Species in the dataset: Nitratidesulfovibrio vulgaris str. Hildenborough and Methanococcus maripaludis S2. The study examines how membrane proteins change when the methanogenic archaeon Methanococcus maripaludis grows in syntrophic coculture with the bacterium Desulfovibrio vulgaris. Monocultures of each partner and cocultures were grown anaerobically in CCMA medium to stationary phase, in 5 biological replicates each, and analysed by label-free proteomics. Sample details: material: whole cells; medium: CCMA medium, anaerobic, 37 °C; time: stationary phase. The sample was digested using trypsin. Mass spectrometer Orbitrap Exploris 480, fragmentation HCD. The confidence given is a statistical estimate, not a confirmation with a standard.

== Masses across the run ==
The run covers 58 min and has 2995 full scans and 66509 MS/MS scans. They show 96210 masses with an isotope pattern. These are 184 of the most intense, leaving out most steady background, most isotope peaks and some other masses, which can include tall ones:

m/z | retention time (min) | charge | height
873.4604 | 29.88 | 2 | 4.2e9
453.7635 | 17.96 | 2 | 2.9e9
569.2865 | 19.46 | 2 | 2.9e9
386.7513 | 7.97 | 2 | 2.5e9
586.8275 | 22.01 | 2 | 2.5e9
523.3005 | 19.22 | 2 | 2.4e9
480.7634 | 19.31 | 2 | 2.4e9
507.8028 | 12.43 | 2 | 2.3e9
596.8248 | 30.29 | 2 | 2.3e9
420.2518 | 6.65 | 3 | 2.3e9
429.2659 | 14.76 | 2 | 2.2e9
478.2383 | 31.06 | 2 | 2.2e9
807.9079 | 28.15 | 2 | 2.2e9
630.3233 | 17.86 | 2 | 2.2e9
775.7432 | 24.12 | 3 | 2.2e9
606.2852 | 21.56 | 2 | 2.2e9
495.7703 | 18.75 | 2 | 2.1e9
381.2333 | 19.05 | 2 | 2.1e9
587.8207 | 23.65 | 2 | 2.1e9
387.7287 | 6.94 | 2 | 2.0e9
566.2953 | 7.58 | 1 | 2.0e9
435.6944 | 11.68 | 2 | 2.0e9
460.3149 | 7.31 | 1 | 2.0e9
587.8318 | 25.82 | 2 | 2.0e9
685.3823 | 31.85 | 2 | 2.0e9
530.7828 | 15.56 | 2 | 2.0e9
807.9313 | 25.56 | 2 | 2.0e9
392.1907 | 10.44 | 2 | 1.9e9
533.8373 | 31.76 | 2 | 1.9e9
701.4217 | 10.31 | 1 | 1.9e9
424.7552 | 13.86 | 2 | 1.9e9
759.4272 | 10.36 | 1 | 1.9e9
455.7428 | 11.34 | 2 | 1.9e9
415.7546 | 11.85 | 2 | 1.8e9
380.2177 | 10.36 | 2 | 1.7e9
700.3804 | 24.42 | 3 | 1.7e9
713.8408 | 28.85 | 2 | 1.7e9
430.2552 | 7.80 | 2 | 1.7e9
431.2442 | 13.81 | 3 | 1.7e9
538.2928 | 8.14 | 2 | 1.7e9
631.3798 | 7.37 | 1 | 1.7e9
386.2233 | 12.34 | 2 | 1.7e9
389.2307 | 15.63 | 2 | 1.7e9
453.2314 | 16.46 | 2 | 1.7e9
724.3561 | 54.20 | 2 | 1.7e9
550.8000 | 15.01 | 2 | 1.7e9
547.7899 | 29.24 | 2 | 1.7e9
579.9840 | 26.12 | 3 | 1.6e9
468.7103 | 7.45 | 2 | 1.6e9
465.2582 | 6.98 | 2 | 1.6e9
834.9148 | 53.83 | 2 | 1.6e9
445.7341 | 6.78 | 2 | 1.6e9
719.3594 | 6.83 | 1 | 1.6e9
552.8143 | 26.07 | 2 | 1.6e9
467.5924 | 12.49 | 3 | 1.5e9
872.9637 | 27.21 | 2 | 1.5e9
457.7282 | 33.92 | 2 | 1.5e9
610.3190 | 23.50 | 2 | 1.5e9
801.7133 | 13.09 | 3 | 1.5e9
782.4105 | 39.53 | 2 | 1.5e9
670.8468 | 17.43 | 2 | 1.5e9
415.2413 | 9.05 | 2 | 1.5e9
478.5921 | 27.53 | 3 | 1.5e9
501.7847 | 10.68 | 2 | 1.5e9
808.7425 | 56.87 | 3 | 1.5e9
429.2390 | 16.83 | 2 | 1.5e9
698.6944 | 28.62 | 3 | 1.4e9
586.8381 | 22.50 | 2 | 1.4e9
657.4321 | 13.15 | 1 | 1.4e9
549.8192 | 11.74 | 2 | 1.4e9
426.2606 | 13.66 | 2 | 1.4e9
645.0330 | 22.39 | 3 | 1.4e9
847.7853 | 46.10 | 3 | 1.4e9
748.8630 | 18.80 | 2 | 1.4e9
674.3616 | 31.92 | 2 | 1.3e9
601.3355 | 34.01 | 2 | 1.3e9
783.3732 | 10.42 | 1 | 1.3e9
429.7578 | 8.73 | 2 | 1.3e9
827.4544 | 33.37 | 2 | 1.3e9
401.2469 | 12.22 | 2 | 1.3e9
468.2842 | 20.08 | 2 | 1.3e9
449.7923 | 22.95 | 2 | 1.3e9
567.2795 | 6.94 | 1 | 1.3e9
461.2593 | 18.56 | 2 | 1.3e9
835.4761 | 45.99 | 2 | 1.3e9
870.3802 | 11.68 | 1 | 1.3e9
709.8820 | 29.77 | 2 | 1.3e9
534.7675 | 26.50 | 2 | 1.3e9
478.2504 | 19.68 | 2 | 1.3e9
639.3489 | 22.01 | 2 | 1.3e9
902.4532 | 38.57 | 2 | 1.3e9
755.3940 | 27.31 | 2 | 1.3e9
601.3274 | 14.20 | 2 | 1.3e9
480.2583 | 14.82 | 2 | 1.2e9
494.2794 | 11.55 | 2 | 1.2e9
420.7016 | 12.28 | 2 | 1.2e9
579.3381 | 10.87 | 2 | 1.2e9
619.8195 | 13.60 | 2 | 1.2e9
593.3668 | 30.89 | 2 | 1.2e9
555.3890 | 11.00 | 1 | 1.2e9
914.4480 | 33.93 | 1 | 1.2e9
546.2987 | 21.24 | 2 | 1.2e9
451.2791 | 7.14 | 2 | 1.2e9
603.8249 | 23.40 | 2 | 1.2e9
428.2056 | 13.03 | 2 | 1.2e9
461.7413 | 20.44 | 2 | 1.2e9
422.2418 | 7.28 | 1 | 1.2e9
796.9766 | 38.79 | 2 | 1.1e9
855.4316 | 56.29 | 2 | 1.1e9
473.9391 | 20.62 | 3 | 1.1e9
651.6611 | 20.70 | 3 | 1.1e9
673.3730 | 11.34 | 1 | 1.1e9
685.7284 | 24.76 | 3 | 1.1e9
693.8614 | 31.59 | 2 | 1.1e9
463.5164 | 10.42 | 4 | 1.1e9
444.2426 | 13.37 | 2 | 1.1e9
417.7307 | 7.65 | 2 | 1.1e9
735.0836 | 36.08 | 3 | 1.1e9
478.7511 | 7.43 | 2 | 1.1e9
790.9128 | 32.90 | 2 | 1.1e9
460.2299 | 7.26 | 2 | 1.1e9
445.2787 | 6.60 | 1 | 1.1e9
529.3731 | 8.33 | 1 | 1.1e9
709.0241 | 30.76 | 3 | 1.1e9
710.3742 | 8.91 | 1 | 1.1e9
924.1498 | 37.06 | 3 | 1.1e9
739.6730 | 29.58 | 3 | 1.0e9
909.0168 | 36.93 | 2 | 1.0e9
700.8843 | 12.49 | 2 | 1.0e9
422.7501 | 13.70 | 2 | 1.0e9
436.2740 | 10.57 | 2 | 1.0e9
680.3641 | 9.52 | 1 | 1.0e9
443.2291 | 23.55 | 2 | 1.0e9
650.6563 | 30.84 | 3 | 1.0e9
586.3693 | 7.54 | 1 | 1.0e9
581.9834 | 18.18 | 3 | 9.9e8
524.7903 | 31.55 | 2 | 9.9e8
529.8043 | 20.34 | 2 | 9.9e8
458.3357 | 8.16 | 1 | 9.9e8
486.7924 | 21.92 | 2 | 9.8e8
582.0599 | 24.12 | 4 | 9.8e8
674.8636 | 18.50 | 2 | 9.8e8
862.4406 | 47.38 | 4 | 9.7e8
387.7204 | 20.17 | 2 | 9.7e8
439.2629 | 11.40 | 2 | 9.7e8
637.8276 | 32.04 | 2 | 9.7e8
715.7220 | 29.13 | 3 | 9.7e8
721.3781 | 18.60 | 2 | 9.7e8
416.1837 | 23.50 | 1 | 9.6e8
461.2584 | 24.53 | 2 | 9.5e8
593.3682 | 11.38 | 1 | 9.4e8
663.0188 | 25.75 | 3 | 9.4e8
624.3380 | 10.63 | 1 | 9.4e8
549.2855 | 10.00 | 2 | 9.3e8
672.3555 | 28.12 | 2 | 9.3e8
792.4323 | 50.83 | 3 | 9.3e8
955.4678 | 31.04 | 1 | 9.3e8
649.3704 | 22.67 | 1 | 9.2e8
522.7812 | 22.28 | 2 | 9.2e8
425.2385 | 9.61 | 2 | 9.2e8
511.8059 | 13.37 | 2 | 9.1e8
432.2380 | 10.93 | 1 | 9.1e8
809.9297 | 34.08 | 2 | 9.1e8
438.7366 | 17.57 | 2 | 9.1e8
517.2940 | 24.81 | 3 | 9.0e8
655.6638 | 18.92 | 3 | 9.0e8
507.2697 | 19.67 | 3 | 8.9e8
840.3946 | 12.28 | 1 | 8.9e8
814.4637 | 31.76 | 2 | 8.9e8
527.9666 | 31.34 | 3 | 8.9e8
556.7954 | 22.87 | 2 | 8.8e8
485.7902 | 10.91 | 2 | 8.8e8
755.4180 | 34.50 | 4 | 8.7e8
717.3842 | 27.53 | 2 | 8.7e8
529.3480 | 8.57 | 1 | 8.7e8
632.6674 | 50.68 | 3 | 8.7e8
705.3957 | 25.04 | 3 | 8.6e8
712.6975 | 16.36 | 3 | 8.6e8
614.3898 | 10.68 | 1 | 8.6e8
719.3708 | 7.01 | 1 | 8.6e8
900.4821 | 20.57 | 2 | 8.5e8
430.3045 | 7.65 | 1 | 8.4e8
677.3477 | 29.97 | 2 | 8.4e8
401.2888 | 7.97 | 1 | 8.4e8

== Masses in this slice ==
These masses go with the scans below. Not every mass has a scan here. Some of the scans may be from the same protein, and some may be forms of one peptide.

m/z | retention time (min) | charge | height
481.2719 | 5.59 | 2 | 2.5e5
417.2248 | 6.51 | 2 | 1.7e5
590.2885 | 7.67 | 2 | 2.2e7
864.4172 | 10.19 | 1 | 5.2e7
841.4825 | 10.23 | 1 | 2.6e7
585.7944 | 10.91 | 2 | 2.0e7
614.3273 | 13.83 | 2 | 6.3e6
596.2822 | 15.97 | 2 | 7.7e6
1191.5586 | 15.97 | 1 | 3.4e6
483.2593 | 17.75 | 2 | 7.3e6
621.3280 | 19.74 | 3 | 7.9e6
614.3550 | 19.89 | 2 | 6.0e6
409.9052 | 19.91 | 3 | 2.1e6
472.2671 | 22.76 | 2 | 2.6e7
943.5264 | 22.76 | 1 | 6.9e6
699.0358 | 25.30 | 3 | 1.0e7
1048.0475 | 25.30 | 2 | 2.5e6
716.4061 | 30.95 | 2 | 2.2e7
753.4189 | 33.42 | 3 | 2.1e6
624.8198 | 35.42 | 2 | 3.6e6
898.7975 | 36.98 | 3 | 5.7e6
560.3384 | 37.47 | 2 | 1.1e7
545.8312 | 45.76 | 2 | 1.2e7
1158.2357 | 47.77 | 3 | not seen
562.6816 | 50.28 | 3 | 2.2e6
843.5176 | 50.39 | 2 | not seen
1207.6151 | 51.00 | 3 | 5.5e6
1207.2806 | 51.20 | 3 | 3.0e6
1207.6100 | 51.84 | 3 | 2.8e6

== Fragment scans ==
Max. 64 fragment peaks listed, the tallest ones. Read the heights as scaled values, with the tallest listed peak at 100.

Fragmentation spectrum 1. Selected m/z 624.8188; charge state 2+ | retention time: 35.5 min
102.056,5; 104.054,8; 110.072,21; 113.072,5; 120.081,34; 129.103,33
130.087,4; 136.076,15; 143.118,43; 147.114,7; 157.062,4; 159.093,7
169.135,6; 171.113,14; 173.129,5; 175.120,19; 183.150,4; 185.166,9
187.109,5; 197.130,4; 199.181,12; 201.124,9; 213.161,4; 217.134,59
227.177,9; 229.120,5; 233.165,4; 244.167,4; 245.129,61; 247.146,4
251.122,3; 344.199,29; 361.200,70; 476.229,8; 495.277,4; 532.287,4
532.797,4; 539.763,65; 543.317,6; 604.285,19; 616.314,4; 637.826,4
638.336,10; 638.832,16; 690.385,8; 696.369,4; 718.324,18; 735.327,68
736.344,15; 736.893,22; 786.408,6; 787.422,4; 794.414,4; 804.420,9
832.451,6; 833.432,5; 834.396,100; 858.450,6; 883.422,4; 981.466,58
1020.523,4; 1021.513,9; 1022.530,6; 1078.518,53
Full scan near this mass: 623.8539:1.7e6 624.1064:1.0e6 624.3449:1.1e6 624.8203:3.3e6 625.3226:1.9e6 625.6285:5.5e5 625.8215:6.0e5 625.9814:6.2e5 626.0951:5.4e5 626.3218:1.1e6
Peak assignments:
- 104.054: immonium M
- 120.081: immonium F
- 143.118: a2
- 159.093: immonium W
- 169.135: internal-VP-CO
- 171.113: b2
- 175.120: y1
- 197.130: internal-VP
- 217.134: internal-PF-CO
- 245.129: internal-PF
- 247.146: internal-FV
- 344.199: internal-VPF
- 361.200: y2
- 476.229: y3
- 539.763: y8++
- 604.285: y4
- 718.324: internal-PFVMQD
- 735.327: y5
- 834.396: y6
- 981.466: y7
- 1078.518: y8
Call: AVPFVMQDWR, confident, 99%

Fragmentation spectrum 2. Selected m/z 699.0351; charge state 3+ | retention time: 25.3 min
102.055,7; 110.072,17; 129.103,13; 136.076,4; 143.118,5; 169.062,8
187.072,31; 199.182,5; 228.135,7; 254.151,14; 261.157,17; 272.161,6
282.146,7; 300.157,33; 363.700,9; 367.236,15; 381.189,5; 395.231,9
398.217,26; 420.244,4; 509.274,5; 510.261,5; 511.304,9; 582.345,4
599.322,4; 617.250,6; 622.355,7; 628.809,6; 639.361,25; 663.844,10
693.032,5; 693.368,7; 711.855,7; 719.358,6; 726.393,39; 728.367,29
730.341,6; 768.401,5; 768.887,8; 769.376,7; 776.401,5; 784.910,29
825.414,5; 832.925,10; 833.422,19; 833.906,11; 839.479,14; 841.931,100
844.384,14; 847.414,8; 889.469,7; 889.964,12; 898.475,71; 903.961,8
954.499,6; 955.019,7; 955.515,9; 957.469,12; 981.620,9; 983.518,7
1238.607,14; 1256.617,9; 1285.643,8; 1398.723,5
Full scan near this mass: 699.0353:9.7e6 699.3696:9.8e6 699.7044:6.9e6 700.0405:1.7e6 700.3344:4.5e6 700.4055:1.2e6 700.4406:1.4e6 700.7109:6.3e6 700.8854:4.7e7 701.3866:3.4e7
Peak assignments:
- 102.055: a1
- 110.072: immonium H
- 129.103: y1-H2O
- 169.062: b2-H2O
- 187.072: b2
- 228.135: internal-IN
- 261.157: y2
- 272.161: a3
- 282.146: b3-H2O
- 300.157: b3
- 363.700: y7++
- 381.189: y3-NH3
- 395.231: b4-H2O
- 398.217: y3
- 420.244: y8++
- 509.274: b5-H2O
- 510.261: b5-NH3
- 511.304: y4
- 599.322: y16+++
- 622.355: b6-H2O
- 628.809: b11++
- 639.361: y6
- 663.844: y12++
- 693.032: p-H2O+++
- 693.368: p-H2O+++ iso1
- 719.358: y13-H2O++
- 726.393: y7
- 728.367: y13++
- 776.401: y14-NH3++
- 784.910: y14++
- 832.925: y15-H2O++
- 833.422: y15-NH3++
- 839.479: y8
- 841.931: y15++
- 889.469: y16-H2O++
- 889.964: y16-NH3++
- 898.475: y16++
- 954.499: y9
- 955.019: y17++
- 955.515: y17++ iso1
- 983.518: y18++
- 1238.607: b11-H2O
- 1256.617: b11
Call: EGIINIERESDLSGAIHNK, confident, 99%

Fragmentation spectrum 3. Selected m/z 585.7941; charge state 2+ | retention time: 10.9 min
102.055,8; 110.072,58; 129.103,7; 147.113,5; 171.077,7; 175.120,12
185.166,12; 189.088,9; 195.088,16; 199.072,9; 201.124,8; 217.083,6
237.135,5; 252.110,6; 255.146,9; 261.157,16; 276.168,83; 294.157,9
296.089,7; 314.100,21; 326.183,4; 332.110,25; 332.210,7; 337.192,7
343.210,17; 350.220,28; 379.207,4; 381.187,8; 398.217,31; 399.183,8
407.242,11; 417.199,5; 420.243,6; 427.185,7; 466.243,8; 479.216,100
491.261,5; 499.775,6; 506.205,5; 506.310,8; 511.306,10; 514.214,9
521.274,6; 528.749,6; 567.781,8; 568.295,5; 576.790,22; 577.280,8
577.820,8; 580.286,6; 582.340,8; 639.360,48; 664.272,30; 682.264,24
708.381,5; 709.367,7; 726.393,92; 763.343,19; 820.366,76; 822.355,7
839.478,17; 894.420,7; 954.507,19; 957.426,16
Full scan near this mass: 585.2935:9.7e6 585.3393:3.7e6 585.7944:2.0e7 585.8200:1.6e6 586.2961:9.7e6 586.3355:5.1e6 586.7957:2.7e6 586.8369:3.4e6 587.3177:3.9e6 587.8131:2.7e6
Against scan 2, this peptide measures about 924.51 Da lighter. Recurring here: that scan's y2, y3, y4, y6, y7, y8, y8++ and y9. Shifted by that mass, divided by the ion's charge: that scan's b11 to 332.110 (b3 here), y18++ to 521.274 (y10++ here).
Peak assignments:
- 102.055: a1
- 110.072: immonium H
- 129.103: y1-H2O
- 147.113: y1
- 189.088: a2
- 199.072: b2-H2O
- 201.124: internal-LS
- 217.083: b2
- 252.110: internal-HN
- 261.157: y2
- 314.100: b3-H2O
- 332.110: b3
- 381.187: y3-NH3
- 398.217: y3
- 420.243: y8++
- 427.185: b4-H2O
- 511.306: y4
- 514.214: b5-H2O
- 521.274: y10++
- 576.790: p-H2O++
- 577.280: p-NH3++
- 582.340: y5
- 639.360: y6
- 708.381: y7-H2O
- 709.367: y7-NH3
- 726.393: y7
- 839.478: y8
- 954.507: y9
Call: ESDLSGAIHNK, confident, 99%

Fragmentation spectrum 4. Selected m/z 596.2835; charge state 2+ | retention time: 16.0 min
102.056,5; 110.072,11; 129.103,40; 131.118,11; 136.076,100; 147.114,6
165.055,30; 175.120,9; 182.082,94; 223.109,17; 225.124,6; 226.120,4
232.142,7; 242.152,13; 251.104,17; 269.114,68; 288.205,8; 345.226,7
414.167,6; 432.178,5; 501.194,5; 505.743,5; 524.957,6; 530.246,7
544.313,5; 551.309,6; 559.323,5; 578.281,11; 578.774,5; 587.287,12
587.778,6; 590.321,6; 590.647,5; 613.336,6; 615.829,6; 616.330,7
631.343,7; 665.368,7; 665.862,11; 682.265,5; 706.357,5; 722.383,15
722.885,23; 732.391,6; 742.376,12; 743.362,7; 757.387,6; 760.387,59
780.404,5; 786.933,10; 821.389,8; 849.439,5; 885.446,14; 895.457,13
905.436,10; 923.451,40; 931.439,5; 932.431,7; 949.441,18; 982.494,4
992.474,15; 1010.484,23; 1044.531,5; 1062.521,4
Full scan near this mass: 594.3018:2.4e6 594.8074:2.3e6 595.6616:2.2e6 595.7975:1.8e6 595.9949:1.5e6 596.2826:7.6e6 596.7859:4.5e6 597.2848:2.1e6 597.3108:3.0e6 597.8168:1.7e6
Peak assignments:
- 102.056: immonium E
- 136.076: immonium Y
- 182.082: y1
- 251.104: y2-H2O
- 269.114: y2
- 414.167: y3-H2O
- 432.178: y3
- 505.743: b9++
- 544.313: b5
- 613.336: b6-H2O
- 631.343: b6
- 732.391: a7
- 742.376: b7-H2O
- 743.362: b7-NH3
- 760.387: b7
- 895.457: a8
- 905.436: b8-H2O
- 923.451: b8
- 982.494: a9
- 992.474: b9-H2O
- 1010.484: b9
Call: KLSNTSEYSY, confident, 99%

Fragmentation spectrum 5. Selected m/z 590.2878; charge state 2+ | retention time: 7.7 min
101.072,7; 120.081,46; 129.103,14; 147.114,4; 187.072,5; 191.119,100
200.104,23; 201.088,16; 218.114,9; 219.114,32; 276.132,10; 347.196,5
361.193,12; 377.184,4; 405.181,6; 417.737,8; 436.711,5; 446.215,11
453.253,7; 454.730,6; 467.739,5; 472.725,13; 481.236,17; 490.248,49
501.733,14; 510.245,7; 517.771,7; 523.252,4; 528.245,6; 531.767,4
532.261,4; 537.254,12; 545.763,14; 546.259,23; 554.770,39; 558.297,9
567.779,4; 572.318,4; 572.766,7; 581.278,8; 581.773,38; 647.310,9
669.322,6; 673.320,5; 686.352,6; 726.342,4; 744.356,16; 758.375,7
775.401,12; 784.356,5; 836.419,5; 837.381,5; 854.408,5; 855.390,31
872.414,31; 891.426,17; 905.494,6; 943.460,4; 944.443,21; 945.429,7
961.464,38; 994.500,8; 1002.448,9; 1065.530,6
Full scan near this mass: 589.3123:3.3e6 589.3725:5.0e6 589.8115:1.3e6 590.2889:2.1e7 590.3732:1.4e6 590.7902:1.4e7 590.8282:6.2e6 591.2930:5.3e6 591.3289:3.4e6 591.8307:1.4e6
Peak assignments:
- 101.072: immonium Q
- 120.081: immonium F
- 187.072: internal-GE
- 191.119: a2
- 200.104: y2-H2O
- 201.088: y2-NH3
- 218.114: y2
- 219.114: b2
- 276.132: b3
- 377.184: a4
- 405.181: b4
- 446.215: b8++
- 472.725: b9-H2O++
- 481.236: y9++
- 537.254: b10-NH3++
- 545.763: b10++
- 546.259: y10-NH3++
- 554.770: y10++
- 581.278: p-H2O++
- 581.773: p-NH3++
- 647.310: y6
- 775.401: y7
- 891.426: b8
- 943.460: y9-H2O
- 944.443: b9-H2O
- 945.429: b9-NH3
- 961.464: y9
Call: AFGEKKDDAQA, confident, 99%

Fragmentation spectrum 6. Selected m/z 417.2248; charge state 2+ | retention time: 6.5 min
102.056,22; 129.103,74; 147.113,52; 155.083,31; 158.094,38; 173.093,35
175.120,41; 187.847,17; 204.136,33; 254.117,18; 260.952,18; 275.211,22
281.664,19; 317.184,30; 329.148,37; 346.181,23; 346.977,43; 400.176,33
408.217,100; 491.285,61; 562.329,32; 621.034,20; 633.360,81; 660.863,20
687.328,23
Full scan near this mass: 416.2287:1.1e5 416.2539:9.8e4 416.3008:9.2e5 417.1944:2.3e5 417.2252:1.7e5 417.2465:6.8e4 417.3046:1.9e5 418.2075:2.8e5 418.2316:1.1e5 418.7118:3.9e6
Peak assignments:
- 102.056: a1
- 129.103: y1-H2O
- 147.113: y1
- 173.093: a2
- 254.117: b3-H2O
- 275.211: y2
- 281.664: y5++
- 317.184: y6++
- 408.217: p-H2O++
- 491.285: y4
- 562.329: y5
- 633.360: y6
- 687.328: b7
Call: EAAASEKK, probable, 90%

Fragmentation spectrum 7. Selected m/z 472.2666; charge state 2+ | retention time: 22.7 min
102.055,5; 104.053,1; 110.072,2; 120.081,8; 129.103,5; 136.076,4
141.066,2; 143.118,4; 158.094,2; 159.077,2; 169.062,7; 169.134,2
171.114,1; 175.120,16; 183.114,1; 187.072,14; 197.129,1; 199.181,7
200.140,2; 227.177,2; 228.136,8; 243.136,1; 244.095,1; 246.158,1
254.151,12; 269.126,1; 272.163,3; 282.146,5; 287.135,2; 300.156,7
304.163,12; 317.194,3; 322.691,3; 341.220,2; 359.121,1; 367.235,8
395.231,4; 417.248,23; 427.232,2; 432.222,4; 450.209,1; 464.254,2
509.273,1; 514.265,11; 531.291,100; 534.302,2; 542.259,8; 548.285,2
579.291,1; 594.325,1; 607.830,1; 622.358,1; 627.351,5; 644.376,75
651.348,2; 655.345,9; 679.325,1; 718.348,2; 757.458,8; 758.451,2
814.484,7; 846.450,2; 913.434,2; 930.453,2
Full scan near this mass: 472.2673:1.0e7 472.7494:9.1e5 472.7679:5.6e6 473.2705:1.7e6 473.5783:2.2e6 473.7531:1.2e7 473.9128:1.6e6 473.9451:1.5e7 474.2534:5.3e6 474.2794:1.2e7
Relative to scan 2, the neutral mass is about 1151.56 Da lighter. The peaks in common include that scan's b2 and b3. Shifted by that mass, divided by the ion's charge: scan 2's y16++ to 322.691 (y5++ here).
Peak assignments:
- 102.055: a1
- 143.118: internal-GI-CO
- 158.094: y1-NH3
- 159.077: a2
- 169.062: b2-H2O
- 171.114: internal-GI
- 175.120: y1
- 187.072: b2
- 199.181: internal-II-CO
- 200.140: internal-IN-CO
- 227.177: internal-II
- 228.136: internal-IN
- 243.136: internal-IE
- 272.163: a3
- 282.146: b3-H2O
- 287.135: y2-NH3
- 300.156: b3
- 304.163: y2
- 322.691: y5++
- 341.220: internal-IIN
- 395.231: b4-H2O
- 417.248: y3
- 509.273: b5-H2O
- 514.265: y4-NH3
- 531.291: y4
- 622.358: b6-H2O
- 627.351: y5-NH3
- 644.376: y5
- 757.458: y6
- 814.484: y7
Call: EGIINIER, confident, 99%

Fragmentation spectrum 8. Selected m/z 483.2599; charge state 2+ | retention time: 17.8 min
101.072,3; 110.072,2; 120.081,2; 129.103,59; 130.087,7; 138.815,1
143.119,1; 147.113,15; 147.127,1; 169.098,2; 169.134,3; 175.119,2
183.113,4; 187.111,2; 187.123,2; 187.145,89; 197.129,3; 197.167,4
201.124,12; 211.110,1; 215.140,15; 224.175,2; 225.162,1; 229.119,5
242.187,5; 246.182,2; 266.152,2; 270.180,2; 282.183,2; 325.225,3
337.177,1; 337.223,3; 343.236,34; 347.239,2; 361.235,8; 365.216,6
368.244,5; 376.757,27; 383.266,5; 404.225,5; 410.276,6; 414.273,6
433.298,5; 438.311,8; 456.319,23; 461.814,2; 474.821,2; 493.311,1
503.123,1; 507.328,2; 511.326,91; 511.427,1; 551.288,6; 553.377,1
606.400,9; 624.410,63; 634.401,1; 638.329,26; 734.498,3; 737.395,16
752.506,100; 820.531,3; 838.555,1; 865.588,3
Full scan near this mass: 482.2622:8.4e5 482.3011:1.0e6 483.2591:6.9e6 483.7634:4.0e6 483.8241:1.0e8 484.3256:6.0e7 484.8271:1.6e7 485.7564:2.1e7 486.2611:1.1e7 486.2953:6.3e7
Peak assignments:
- 101.072: immonium Q
- 120.081: immonium F
- 175.119: y1
- 201.124: a2
- 211.110: b2-H2O
- 229.119: b2
- 404.225: y3
- 551.288: y4
- 638.329: y5
- 737.395: y6
Call: EVVSFTQR, probable, 90%
Probable second peptide in the scan: TIKLPAPVK/2 at m/z 483.82, with y1 147.113, b2 215.140, y2 246.182, b3 343.236, y4 414.273, b4 456.319, y5 511.326, b6 624.410, y7 752.506, b8 820.531, y8 865.588

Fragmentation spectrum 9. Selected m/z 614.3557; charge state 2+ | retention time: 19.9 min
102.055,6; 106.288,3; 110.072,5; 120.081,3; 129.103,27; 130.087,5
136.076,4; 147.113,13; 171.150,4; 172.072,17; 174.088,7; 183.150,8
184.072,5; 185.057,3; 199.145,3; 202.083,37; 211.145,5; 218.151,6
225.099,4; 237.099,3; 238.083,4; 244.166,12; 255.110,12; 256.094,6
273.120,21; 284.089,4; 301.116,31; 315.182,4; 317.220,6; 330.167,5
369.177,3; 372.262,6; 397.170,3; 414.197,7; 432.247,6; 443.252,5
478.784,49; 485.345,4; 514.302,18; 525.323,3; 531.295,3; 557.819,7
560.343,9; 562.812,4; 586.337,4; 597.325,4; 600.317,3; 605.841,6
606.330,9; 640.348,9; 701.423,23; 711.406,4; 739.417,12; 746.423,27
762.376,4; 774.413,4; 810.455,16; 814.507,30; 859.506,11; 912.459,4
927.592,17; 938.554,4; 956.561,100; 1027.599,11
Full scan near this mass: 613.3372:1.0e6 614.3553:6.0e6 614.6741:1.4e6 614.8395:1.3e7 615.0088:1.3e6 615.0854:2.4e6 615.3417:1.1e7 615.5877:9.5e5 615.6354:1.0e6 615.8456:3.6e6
Peak assignments:
- 102.055: immonium E
- 129.103: y1-H2O
- 130.087: y1-NH3
- 147.113: y1
- 172.072: b2
- 244.166: y2
- 273.120: a3
- 284.089: b3-NH3
- 301.116: b3
- 330.167: internal-LSE
- 372.262: y3
- 397.170: b4-NH3
- 414.197: b4
- 443.252: internal-EILS
- 485.345: y4
- 605.841: p-NH3++
- 701.423: y6
- 814.507: y7
- 927.592: y8
Call: NGEILSEIKPK, confident, 99%

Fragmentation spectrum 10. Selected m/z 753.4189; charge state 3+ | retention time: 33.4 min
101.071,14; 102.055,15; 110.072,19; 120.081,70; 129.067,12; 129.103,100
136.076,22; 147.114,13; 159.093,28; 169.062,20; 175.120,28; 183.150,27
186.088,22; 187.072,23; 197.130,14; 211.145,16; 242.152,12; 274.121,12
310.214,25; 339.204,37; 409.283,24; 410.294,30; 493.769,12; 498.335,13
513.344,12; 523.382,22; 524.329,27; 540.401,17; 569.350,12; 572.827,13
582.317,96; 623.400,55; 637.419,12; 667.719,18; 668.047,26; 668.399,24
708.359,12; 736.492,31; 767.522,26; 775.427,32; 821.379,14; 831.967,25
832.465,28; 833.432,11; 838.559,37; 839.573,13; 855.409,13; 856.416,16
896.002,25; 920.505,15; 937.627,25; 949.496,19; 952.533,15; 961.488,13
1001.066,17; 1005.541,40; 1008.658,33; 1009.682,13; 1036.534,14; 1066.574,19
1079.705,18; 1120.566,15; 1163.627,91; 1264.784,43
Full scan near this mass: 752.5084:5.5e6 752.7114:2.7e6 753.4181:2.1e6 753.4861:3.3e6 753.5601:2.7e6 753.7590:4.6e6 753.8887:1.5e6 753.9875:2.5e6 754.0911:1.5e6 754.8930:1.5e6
Peak assignments: none made
Call: unknown

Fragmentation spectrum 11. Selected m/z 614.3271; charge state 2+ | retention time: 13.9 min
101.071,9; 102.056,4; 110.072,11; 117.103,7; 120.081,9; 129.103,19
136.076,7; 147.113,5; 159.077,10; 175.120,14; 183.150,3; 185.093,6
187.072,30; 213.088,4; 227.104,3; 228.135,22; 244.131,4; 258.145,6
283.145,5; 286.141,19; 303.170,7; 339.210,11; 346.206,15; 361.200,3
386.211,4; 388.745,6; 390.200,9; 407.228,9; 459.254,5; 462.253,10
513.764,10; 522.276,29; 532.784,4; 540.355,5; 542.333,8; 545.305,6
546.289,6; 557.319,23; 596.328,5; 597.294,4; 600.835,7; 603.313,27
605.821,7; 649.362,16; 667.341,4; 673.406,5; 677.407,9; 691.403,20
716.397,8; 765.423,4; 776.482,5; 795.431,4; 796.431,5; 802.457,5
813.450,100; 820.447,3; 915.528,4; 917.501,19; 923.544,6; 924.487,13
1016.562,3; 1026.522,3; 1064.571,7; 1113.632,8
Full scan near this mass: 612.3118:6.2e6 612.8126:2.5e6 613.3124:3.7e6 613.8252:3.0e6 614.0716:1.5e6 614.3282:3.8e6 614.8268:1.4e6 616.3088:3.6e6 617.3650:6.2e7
Peak assignments:
- 101.071: immonium Q
- 102.056: immonium E
- 129.103: y1-H2O
- 147.113: y1
- 159.077: a2
- 187.072: b2
- 228.135: internal-IGG
- 258.145: a3
- 286.141: b3
- 390.200: y3
- 407.228: y8++
- 462.253: y9-H2O++
- 546.289: y5
- 603.313: y6
- 716.397: y7
- 795.431: y8-H2O
- 796.431: y8-NH3
- 813.450: y8
- 924.487: y9-NH3
Call: GEVQPIGGVNEK via the M+1 peak, confident, 99%

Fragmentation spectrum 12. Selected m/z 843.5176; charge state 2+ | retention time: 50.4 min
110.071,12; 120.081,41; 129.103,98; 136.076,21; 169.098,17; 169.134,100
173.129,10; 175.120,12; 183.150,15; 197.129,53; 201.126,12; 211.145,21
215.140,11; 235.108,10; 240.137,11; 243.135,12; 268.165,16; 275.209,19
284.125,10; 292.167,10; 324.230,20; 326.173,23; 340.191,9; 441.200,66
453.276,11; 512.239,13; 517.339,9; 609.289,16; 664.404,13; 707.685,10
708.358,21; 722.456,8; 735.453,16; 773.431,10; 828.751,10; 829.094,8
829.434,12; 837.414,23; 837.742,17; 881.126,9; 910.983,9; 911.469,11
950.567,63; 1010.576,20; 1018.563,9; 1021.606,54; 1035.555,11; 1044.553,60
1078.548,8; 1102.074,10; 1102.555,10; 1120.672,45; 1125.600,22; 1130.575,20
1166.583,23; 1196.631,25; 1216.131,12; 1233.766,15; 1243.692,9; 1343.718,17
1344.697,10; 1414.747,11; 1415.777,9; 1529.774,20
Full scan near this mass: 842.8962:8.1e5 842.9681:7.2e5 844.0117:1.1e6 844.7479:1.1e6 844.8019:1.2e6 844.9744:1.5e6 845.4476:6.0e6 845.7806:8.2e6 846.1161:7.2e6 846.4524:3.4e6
Peak assignments:
- 110.071: immonium H
- 175.120: y1
- 215.140: a2
- 243.135: b2
- 340.191: b3
- 453.276: b4
- 722.456: y13++
- 950.567: y8
- 1021.606: y9
- 1120.672: y10
- 1233.766: y11
Call: ELPLLVAPLLLMHAR, confident, 98%

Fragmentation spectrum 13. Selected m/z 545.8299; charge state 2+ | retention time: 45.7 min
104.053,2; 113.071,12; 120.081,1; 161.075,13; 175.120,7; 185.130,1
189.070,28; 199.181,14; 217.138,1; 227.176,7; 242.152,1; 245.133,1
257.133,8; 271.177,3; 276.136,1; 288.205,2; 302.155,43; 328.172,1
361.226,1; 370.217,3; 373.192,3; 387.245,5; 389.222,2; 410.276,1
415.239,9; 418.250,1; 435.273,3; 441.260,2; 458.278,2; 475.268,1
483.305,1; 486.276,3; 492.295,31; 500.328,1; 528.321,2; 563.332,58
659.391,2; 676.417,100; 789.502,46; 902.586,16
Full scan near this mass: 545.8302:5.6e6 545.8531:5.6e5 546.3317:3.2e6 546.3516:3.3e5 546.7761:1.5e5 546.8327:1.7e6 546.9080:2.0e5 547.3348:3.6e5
Peak assignments:
- 104.053: immonium M
- 120.081: immonium F
- 161.075: a2
- 175.120: y1
- 185.130: internal-LA
- 189.070: b2
- 199.181: internal-LI-CO
- 217.138: internal-ML-CO
- 227.176: internal-LI
- 242.152: internal-LAG
- 245.133: internal-ML
- 271.177: y2-NH3
- 276.136: internal-AGF
- 288.205: y2
- 302.155: b3
- 387.245: a4
- 389.222: internal-LAGF
- 415.239: b4
- 418.250: y3-NH3
- 435.273: y3
- 475.268: y4-NH3
- 492.295: y4
- 500.328: a5
- 528.321: b5
- 563.332: y5
- 659.391: y6-NH3
- 676.417: y6
- 789.502: y7
- 902.586: y8
Call: GMLILAGFLR, confident, 99%

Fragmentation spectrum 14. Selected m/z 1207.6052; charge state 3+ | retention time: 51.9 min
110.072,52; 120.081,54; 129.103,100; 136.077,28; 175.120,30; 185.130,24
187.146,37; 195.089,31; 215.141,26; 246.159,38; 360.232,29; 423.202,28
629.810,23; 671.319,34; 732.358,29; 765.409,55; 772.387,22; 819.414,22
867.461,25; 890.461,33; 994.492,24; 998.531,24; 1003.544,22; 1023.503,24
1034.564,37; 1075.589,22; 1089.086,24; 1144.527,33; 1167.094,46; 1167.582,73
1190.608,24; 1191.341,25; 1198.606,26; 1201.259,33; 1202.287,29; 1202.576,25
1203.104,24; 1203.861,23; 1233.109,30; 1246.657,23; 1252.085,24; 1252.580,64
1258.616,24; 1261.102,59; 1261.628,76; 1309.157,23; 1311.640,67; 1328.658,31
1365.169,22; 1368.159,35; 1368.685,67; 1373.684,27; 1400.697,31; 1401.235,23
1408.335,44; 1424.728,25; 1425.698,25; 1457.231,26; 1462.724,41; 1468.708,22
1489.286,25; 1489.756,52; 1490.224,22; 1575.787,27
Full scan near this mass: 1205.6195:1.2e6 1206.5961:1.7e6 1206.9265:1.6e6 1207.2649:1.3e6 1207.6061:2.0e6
Peak assignments: none made
Call: no confident match

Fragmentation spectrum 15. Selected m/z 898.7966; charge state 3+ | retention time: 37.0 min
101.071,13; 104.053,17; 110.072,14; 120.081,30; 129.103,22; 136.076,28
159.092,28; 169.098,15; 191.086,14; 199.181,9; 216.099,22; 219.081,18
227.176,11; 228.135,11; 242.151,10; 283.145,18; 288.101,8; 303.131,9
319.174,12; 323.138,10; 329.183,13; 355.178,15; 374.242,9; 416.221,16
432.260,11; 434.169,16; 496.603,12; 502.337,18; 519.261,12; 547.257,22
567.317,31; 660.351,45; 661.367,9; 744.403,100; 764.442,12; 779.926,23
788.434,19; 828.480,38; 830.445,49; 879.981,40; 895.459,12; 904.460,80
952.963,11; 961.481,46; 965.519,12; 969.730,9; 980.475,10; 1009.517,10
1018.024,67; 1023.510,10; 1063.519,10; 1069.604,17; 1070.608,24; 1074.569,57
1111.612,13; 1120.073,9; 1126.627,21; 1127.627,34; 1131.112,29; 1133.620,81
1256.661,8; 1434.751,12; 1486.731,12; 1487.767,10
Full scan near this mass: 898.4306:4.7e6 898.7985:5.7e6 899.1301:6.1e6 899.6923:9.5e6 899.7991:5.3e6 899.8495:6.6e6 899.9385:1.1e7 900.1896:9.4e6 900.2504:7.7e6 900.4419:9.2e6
Peak assignments:
- 101.071: immonium Q
- 104.053: immonium M
- 110.072: immonium H
- 120.081: immonium F
- 129.103: y1-H2O
- 191.086: a2
- 219.081: b2
- 288.101: b3-H2O
- 303.131: internal-SSQ
- 329.183: internal-SQL
- 374.242: y3
- 434.169: b4
- 502.337: y4
- 519.261: a5
- 547.257: b5
- 660.351: b6
- 764.442: y6
- 895.459: y15-H2O++
- 904.460: y15++
- 952.963: y16-NH3++
- 961.481: y16++
- 1009.517: y17-NH3++
- 1018.024: y17++
- 1074.569: y18++
- 1111.612: y9
- 1131.112: y19++
- 1434.751: y12
Call: MSSQLILNPFEGHESFIFDKQVK, confident, 99%
Probable second peptide in the scan: YFDDEGPAIQEVLSGR/2 at m/z 898.43, with y3 319.174, y4 432.260, y7 788.434, y10 1069.604, y11 1126.627

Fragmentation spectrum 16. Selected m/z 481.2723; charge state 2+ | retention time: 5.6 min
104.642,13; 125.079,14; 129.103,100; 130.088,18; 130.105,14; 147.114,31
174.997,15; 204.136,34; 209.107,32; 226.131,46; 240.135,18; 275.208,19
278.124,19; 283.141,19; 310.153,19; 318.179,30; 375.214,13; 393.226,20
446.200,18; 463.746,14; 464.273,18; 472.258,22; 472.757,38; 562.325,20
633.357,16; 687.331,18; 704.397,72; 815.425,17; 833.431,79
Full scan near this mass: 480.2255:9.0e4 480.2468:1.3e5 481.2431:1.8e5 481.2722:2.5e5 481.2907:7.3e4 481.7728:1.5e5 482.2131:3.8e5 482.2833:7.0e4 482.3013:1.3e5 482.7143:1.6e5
Relative to scan 6, the neutral mass is about 128.09 Da heavier. Shared peaks include that scan's y1, y2, y5 and y6. Moved by the same mass: scan 6's b7 to 815.425 (b8 here).
Peak assignments:
- 129.103: y1-H2O
- 130.088: y1-NH3
- 130.105: y1-H2O iso1
- 147.114: y1
- 240.135: b2-H2O
- 275.208: y2
- 472.258: p-H2O++
- 472.757: p-NH3++
- 562.325: y5
- 633.357: y6
- 687.331: b7
- 704.397: y7
- 815.425: b8
- 833.431: y8
Call: KEAAASEKK, confident, 99%

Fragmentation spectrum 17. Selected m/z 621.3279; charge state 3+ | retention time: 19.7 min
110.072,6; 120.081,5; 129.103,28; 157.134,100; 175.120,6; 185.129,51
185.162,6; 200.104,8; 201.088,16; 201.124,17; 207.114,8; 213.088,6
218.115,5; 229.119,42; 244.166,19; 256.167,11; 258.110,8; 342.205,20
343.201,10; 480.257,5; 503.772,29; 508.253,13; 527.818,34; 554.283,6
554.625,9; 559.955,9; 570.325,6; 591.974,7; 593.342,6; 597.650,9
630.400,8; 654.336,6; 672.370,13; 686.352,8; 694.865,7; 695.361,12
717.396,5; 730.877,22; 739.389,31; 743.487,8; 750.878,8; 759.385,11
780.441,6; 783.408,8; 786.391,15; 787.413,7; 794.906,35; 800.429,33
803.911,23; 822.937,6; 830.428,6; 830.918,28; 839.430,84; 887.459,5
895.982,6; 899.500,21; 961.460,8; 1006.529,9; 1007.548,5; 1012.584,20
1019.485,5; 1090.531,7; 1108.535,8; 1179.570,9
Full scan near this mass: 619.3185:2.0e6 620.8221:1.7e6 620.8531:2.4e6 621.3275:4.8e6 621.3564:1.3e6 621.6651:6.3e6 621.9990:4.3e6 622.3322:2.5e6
Relative to scan 5, this peptide measures about 682.40 Da heavier. Shared peaks include scan 5's y2 and y9. Moved by the same mass, divided by the ion's charge: scan 5's b8++ to 787.413 (b15++ here).
Peak assignments:
- 120.081: immonium F
- 157.134: a2
- 185.129: b2
- 200.104: y2-H2O
- 201.088: y2-NH3
- 218.115: y2
- 256.167: b3
- 258.110: internal-AEG
- 559.955: y16+++
- 597.650: y17+++
- 654.336: y12++
- 730.877: y14-NH3++
- 739.389: y14++
- 787.413: b15++
- 794.906: y15-H2O++
- 803.911: y15++
- 822.937: b16++
- 830.428: y16-H2O++
- 830.918: y16-NH3++
- 839.430: y16++
- 887.459: y17-NH3++
- 961.460: y9
- 1090.531: y10-H2O
- 1108.535: y10
- 1179.570: y11
Call: ALAEGLKAFGEKKDDAQA, confident, 99%

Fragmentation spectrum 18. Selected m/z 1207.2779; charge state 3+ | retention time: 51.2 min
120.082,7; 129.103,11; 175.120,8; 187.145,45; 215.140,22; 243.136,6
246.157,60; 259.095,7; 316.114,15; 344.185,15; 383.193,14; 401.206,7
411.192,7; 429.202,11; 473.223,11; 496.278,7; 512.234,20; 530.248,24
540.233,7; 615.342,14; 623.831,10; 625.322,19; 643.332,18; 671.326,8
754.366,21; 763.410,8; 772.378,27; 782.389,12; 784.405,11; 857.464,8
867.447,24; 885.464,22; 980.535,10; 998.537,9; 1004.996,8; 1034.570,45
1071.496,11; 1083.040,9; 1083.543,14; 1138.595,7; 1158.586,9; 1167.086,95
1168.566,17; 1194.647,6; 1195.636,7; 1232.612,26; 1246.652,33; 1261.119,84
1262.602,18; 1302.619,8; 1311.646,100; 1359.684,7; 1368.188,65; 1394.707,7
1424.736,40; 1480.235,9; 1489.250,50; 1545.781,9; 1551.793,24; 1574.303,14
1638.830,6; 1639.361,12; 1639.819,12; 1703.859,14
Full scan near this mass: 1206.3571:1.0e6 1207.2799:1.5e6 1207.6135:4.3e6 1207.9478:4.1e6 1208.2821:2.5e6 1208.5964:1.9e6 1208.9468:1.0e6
Peak assignments:
- 120.082: immonium F
- 175.120: y1
- 187.145: a2
- 215.140: b2
- 243.136: internal-IE
- 246.157: y2
- 259.095: internal-EE
- 316.114: internal-EEG
- 344.185: b3
- 429.202: internal-IEEG
- 473.223: b4
- 512.234: b5-H2O
- 530.248: b5
- 615.342: a6
- 623.831: y12++
- 625.322: b6-H2O
- 643.332: b6
- 754.366: b7-H2O
- 763.410: y7
- 772.378: b7
- 857.464: a8
- 867.447: b8-H2O
- 885.464: b8
- 980.535: b9-H2O
- 998.537: b9
- 1004.996: y19++
- 1034.570: y10
- 1083.040: y21++
- 1083.543: y21++ iso1
- 1138.595: b11-H2O
- 1158.586: y23-NH3++
- 1167.086: y23++
- 1232.612: y24++
- 1246.652: y12
- 1261.119: y25++
- 1311.646: y26++
- 1359.684: y27-NH3++
- 1368.188: y27++
- 1424.736: y28++
- 1480.235: y29-H2O++
- 1489.250: y29++
- 1545.781: y30++
- 1551.793: y15
- 1574.303: y31++
- 1638.830: y32++
Call: TIEEGIELLTGMPAGVRGEDGTFPDGTLFALADAR, confident, 99%

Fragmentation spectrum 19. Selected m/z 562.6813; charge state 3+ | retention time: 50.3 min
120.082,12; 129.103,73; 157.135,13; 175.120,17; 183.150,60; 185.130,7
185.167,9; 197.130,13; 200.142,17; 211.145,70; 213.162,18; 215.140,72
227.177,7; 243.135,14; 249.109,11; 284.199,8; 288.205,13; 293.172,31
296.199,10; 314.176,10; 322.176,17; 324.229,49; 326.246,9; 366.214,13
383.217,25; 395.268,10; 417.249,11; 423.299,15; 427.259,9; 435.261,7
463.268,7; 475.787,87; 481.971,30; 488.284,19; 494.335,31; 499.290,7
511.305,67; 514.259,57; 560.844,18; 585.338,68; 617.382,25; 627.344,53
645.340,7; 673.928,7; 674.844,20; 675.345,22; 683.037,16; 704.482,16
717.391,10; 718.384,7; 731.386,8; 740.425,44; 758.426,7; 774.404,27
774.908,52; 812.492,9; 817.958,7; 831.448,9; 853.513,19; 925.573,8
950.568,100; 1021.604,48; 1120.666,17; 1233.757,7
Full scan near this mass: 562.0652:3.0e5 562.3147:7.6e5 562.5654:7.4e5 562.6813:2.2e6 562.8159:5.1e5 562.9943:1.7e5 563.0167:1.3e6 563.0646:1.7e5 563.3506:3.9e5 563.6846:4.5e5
The same neutral mass as scan 12, at another charge and at about the same time. Shared peaks include that scan's b2, y1, y8, y9, y10 and y11.
Peak assignments:
- 175.120: y1
- 183.150: internal-LP-CO
- 185.167: internal-LV-CO
- 211.145: internal-LP
- 213.162: internal-LV
- 215.140: a2
- 227.177: internal-LL
- 243.135: b2
- 284.199: internal-LVA
- 314.176: y5++
- 322.176: b3-H2O
- 324.229: internal-LPL
- 326.246: internal-LLV
- 383.217: y3
- 395.268: internal-APLL
- 423.299: internal-PLLV
- 427.259: y7++
- 435.261: b4-H2O
- 475.787: y8++
- 481.971: y13+++
- 494.335: internal-PLLVA
- 511.305: y9++
- 514.259: y4
- 560.844: y10++
- 617.382: y11++
- 627.344: y5
- 673.928: y12++
- 740.425: y6
- 853.513: y7
- 950.568: y8
- 1021.604: y9
- 1120.666: y10
- 1233.757: y11
Call: ELPLLVAPLLLMHAR, confident, 99%

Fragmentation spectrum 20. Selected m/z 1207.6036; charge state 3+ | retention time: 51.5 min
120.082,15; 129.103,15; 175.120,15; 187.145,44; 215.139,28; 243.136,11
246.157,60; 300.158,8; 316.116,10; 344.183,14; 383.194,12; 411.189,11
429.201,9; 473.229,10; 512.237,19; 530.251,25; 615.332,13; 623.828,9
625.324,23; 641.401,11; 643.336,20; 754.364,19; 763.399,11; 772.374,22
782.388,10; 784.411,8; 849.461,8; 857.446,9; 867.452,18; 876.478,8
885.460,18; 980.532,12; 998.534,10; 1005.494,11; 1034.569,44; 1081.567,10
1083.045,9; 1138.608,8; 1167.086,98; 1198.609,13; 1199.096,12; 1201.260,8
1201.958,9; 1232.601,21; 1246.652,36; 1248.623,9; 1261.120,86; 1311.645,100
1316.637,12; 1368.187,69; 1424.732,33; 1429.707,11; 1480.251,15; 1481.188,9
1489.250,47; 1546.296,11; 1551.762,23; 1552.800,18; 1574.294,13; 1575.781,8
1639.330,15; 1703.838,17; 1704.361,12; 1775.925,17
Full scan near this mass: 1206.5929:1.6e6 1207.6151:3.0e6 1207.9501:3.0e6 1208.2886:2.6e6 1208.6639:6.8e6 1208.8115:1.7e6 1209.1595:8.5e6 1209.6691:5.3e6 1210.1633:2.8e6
Peak assignments:
- 120.082: immonium F
- 175.120: y1
- 187.145: a2
- 215.139: b2
- 243.136: internal-IE
- 246.157: y2
- 300.158: y6-NH3++
- 316.116: internal-EEG
- 344.183: b3
- 429.201: internal-IEEG
- 473.229: b4
- 512.237: b5-H2O
- 530.251: b5
- 623.828: y12++
- 625.324: b6-H2O
- 643.336: b6
- 754.364: b7-H2O
- 763.399: y7
- 772.374: b7
- 867.452: b8-H2O
- 885.460: b8
- 980.532: b9-H2O
- 998.534: b9
- 1034.569: y10
- 1081.567: b10-H2O
- 1083.045: y21++
- 1138.608: b11-H2O
- 1167.086: y23++
- 1201.260: p-H2O+++
- 1232.601: y24++
- 1246.652: y12
- 1261.120: y25++
- 1311.645: y26++
- 1368.187: y27++
- 1424.732: y28++
- 1480.251: y29-H2O++
- 1489.250: y29++
- 1551.762: y15
- 1574.294: y31++
Call: TIEEGIELLTGMPAGVRGEDGTFPDGTLFALADAR via the M+1 peak, confident, 99%

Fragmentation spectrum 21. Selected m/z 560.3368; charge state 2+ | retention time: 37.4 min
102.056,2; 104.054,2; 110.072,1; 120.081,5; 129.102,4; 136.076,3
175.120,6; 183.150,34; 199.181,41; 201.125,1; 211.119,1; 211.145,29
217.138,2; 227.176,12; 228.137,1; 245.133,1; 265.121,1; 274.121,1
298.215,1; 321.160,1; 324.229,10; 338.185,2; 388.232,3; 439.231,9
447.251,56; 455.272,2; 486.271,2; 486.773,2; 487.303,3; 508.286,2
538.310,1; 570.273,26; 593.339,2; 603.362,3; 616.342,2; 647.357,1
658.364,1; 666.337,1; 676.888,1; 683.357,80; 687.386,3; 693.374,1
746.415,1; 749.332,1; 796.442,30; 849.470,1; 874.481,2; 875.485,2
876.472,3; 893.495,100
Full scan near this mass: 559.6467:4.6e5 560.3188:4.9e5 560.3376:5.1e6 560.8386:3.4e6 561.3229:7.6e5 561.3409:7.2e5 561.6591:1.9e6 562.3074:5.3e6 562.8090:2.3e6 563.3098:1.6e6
Peak assignments:
- 104.054: immonium M
- 136.076: immonium Y
- 175.120: y1
- 183.150: internal-IP-CO
- 199.181: a2
- 211.145: internal-IP
- 217.138: internal-LM-CO
- 227.176: b2
- 245.133: internal-LM
- 265.121: internal-TY
- 321.160: y2-NH3
- 324.229: b3
- 338.185: y2
- 439.231: y3
- 447.251: y7++
- 455.272: internal-PLLM
- 570.273: y4
- 666.337: y5-NH3
- 683.357: y5
- 796.442: y6
- 875.485: y7-H2O
- 876.472: y7-NH3
- 893.495: y7
Call: IIPLLMTYR, confident, 99%

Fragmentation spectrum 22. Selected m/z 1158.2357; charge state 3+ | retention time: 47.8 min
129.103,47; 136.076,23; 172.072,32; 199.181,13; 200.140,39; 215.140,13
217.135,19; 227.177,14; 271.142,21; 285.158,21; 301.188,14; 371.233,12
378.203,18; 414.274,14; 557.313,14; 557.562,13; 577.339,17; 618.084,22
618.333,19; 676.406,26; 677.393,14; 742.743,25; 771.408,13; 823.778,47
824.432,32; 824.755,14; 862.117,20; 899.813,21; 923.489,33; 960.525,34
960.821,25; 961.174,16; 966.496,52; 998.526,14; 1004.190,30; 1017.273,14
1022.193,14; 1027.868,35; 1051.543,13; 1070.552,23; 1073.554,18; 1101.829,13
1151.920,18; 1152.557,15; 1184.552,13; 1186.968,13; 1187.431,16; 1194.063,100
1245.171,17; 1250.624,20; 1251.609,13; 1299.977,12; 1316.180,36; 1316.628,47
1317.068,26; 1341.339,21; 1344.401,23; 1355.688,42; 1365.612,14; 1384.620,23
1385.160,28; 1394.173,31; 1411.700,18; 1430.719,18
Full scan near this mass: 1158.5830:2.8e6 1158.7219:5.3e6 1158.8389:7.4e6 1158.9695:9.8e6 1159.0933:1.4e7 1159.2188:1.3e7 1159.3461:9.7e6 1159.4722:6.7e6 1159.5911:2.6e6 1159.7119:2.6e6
Peak assignments:
- 172.072: b2
- 285.158: b3
- 1152.557: p-NH3+++
- 1194.063: y22++
- 1250.624: y23++
- 1385.160: y26-H2O++
- 1394.173: y26++
Call: NGLTDGQGVMIPAANVGDLMLDEDVMEAVREGR, possible, 60%

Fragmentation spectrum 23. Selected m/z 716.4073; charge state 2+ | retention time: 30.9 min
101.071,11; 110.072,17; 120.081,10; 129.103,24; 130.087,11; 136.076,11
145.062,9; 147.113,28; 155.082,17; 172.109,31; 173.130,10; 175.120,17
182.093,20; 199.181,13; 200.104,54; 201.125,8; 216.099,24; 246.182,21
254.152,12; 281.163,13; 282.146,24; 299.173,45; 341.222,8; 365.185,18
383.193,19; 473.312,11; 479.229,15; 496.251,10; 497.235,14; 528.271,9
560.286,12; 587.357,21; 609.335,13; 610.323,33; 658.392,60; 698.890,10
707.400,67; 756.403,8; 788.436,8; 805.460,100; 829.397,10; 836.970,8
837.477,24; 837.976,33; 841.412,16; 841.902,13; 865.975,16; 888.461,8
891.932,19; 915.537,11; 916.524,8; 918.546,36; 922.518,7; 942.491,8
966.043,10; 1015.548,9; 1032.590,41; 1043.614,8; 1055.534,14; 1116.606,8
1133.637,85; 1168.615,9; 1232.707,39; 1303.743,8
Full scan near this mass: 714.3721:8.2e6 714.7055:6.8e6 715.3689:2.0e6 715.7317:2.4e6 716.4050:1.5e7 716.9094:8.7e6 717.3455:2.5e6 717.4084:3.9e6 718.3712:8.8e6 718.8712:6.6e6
Peak assignments:
- 101.071: a1
- 120.081: immonium F
- 129.103: y1-H2O
- 130.087: y1-NH3
- 147.113: y1
- 172.109: a2
- 173.130: internal-VT-CO
- 182.093: b2-H2O
- 200.104: b2
- 201.125: internal-VT
- 216.099: internal-TN
- 246.182: y2
- 281.163: b3-H2O
- 282.146: b3-NH3
- 299.173: b3
- 383.193: b4-NH3
- 473.312: y4
- 496.251: b5-H2O
- 497.235: b5-NH3
- 587.357: y5
- 609.335: b6-H2O
- 610.323: b6-NH3
- 658.392: y6
- 707.400: p-H2O++
- 756.403: b7-H2O
- 788.436: y7-NH3
- 805.460: y7
- 918.546: y8
- 1032.590: y9
- 1055.534: b10-H2O
- 1116.606: y10-NH3
- 1133.637: y10
- 1168.615: b11-H2O
- 1232.707: y11
- 1303.743: y12
Call: QAVTNLFANNIVK, confident, 99%

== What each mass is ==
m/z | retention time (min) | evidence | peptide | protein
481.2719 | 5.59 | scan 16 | KEAAASEKK | DVU_2809
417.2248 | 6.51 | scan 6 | EAAASEKK | DVU_2809
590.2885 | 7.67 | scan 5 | AFGEKKDDAQA | endopeptidase La (Q72C12)
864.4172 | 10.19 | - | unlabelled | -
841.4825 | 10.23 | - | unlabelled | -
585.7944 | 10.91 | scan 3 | ESDLSGAIHNK | endopeptidase La (Q72C12)
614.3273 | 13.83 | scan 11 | GEVQPIGGVNEK via the M+1 peak | endopeptidase La (Q72C12)
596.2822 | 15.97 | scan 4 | KLSNTSEYSY | dacZ
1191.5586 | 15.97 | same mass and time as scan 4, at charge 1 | KLSNTSEYSY | dacZ
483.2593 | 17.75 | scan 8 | EVVSFTQR | Serine aminopeptidase S33 domain-containing protein (Q72B15)
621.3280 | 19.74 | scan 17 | ALAEGLKAFGEKKDDAQA | endopeptidase La (Q72C12)
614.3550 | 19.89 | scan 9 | NGEILSEIKPK | dacZ
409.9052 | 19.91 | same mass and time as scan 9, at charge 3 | NGEILSEIKPK | dacZ
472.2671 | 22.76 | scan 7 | EGIINIER | endopeptidase La (Q72C12)
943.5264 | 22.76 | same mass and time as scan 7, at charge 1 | EGIINIER | endopeptidase La (Q72C12)
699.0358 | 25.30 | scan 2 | EGIINIERESDLSGAIHNK | endopeptidase La (Q72C12)
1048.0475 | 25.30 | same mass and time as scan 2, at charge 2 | EGIINIERESDLSGAIHNK | endopeptidase La (Q72C12)
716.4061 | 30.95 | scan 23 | QAVTNLFANNIVK | dacZ
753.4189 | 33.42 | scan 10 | unlabelled | -
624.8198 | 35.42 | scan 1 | AVPFVMQDWR | Serine aminopeptidase S33 domain-containing protein (Q72B15)
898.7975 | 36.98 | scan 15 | MSSQLILNPFEGHESFIFDKQVK | dacZ
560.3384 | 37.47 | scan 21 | IIPLLMTYR | dacZ
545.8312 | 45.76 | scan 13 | GMLILAGFLR | endopeptidase La (Q72C12)
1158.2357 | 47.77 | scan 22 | NGLTDGQGVMIPAANVGDLMLDEDVMEAVREGR (uncertain) | endopeptidase La (Q72C12), if the peptide is right
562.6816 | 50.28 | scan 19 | ELPLLVAPLLLMHAR | Serine aminopeptidase S33 domain-containing protein (Q72B15)
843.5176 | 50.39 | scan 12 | ELPLLVAPLLLMHAR | Serine aminopeptidase S33 domain-containing protein (Q72B15)
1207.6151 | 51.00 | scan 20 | TIEEGIELLTGMPAGVRGEDGTFPDGTLFALADAR via the M+1 peak | endopeptidase La (Q72C12)
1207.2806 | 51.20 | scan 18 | TIEEGIELLTGMPAGVRGEDGTFPDGTLFALADAR | endopeptidase La (Q72C12)
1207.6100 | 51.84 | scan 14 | unlabelled | -

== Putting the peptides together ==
- Scans 1, 8, 12 and 19: 3 peptides of Serine aminopeptidase S33 domain-containing protein (DVU_1824, Q72B15, Nitratidesulfovibrio vulgaris). These scans cover residues 110-119, 173-187 and 239-246 of its 254 residues.
- Scans 2, 3, 5, 7, 11, 13, 17, 18 and 20: 8 peptides of endopeptidase La (DVU_1472, Q72C12, Nitratidesulfovibrio vulgaris). These scans cover residues 611-639, 699-710, 761-795 and 798-815 of its 815 residues. Scan 22 may belong here too.
- Scans 4, 9, 15, 21 and 23: 5 peptides of Diadenylate cyclase (dacZ, Q6LX73, Methanococcus maripaludis). These scans cover residues 81-89, 99-111, 196-218 and 292-312 of its 312 residues.
- Scans 6 and 16: 2 peptides of Cytochrome c3 (DVU_2809, Q727P6, Nitratidesulfovibrio vulgaris). These scans cover residues 136-144 of its 144 residues.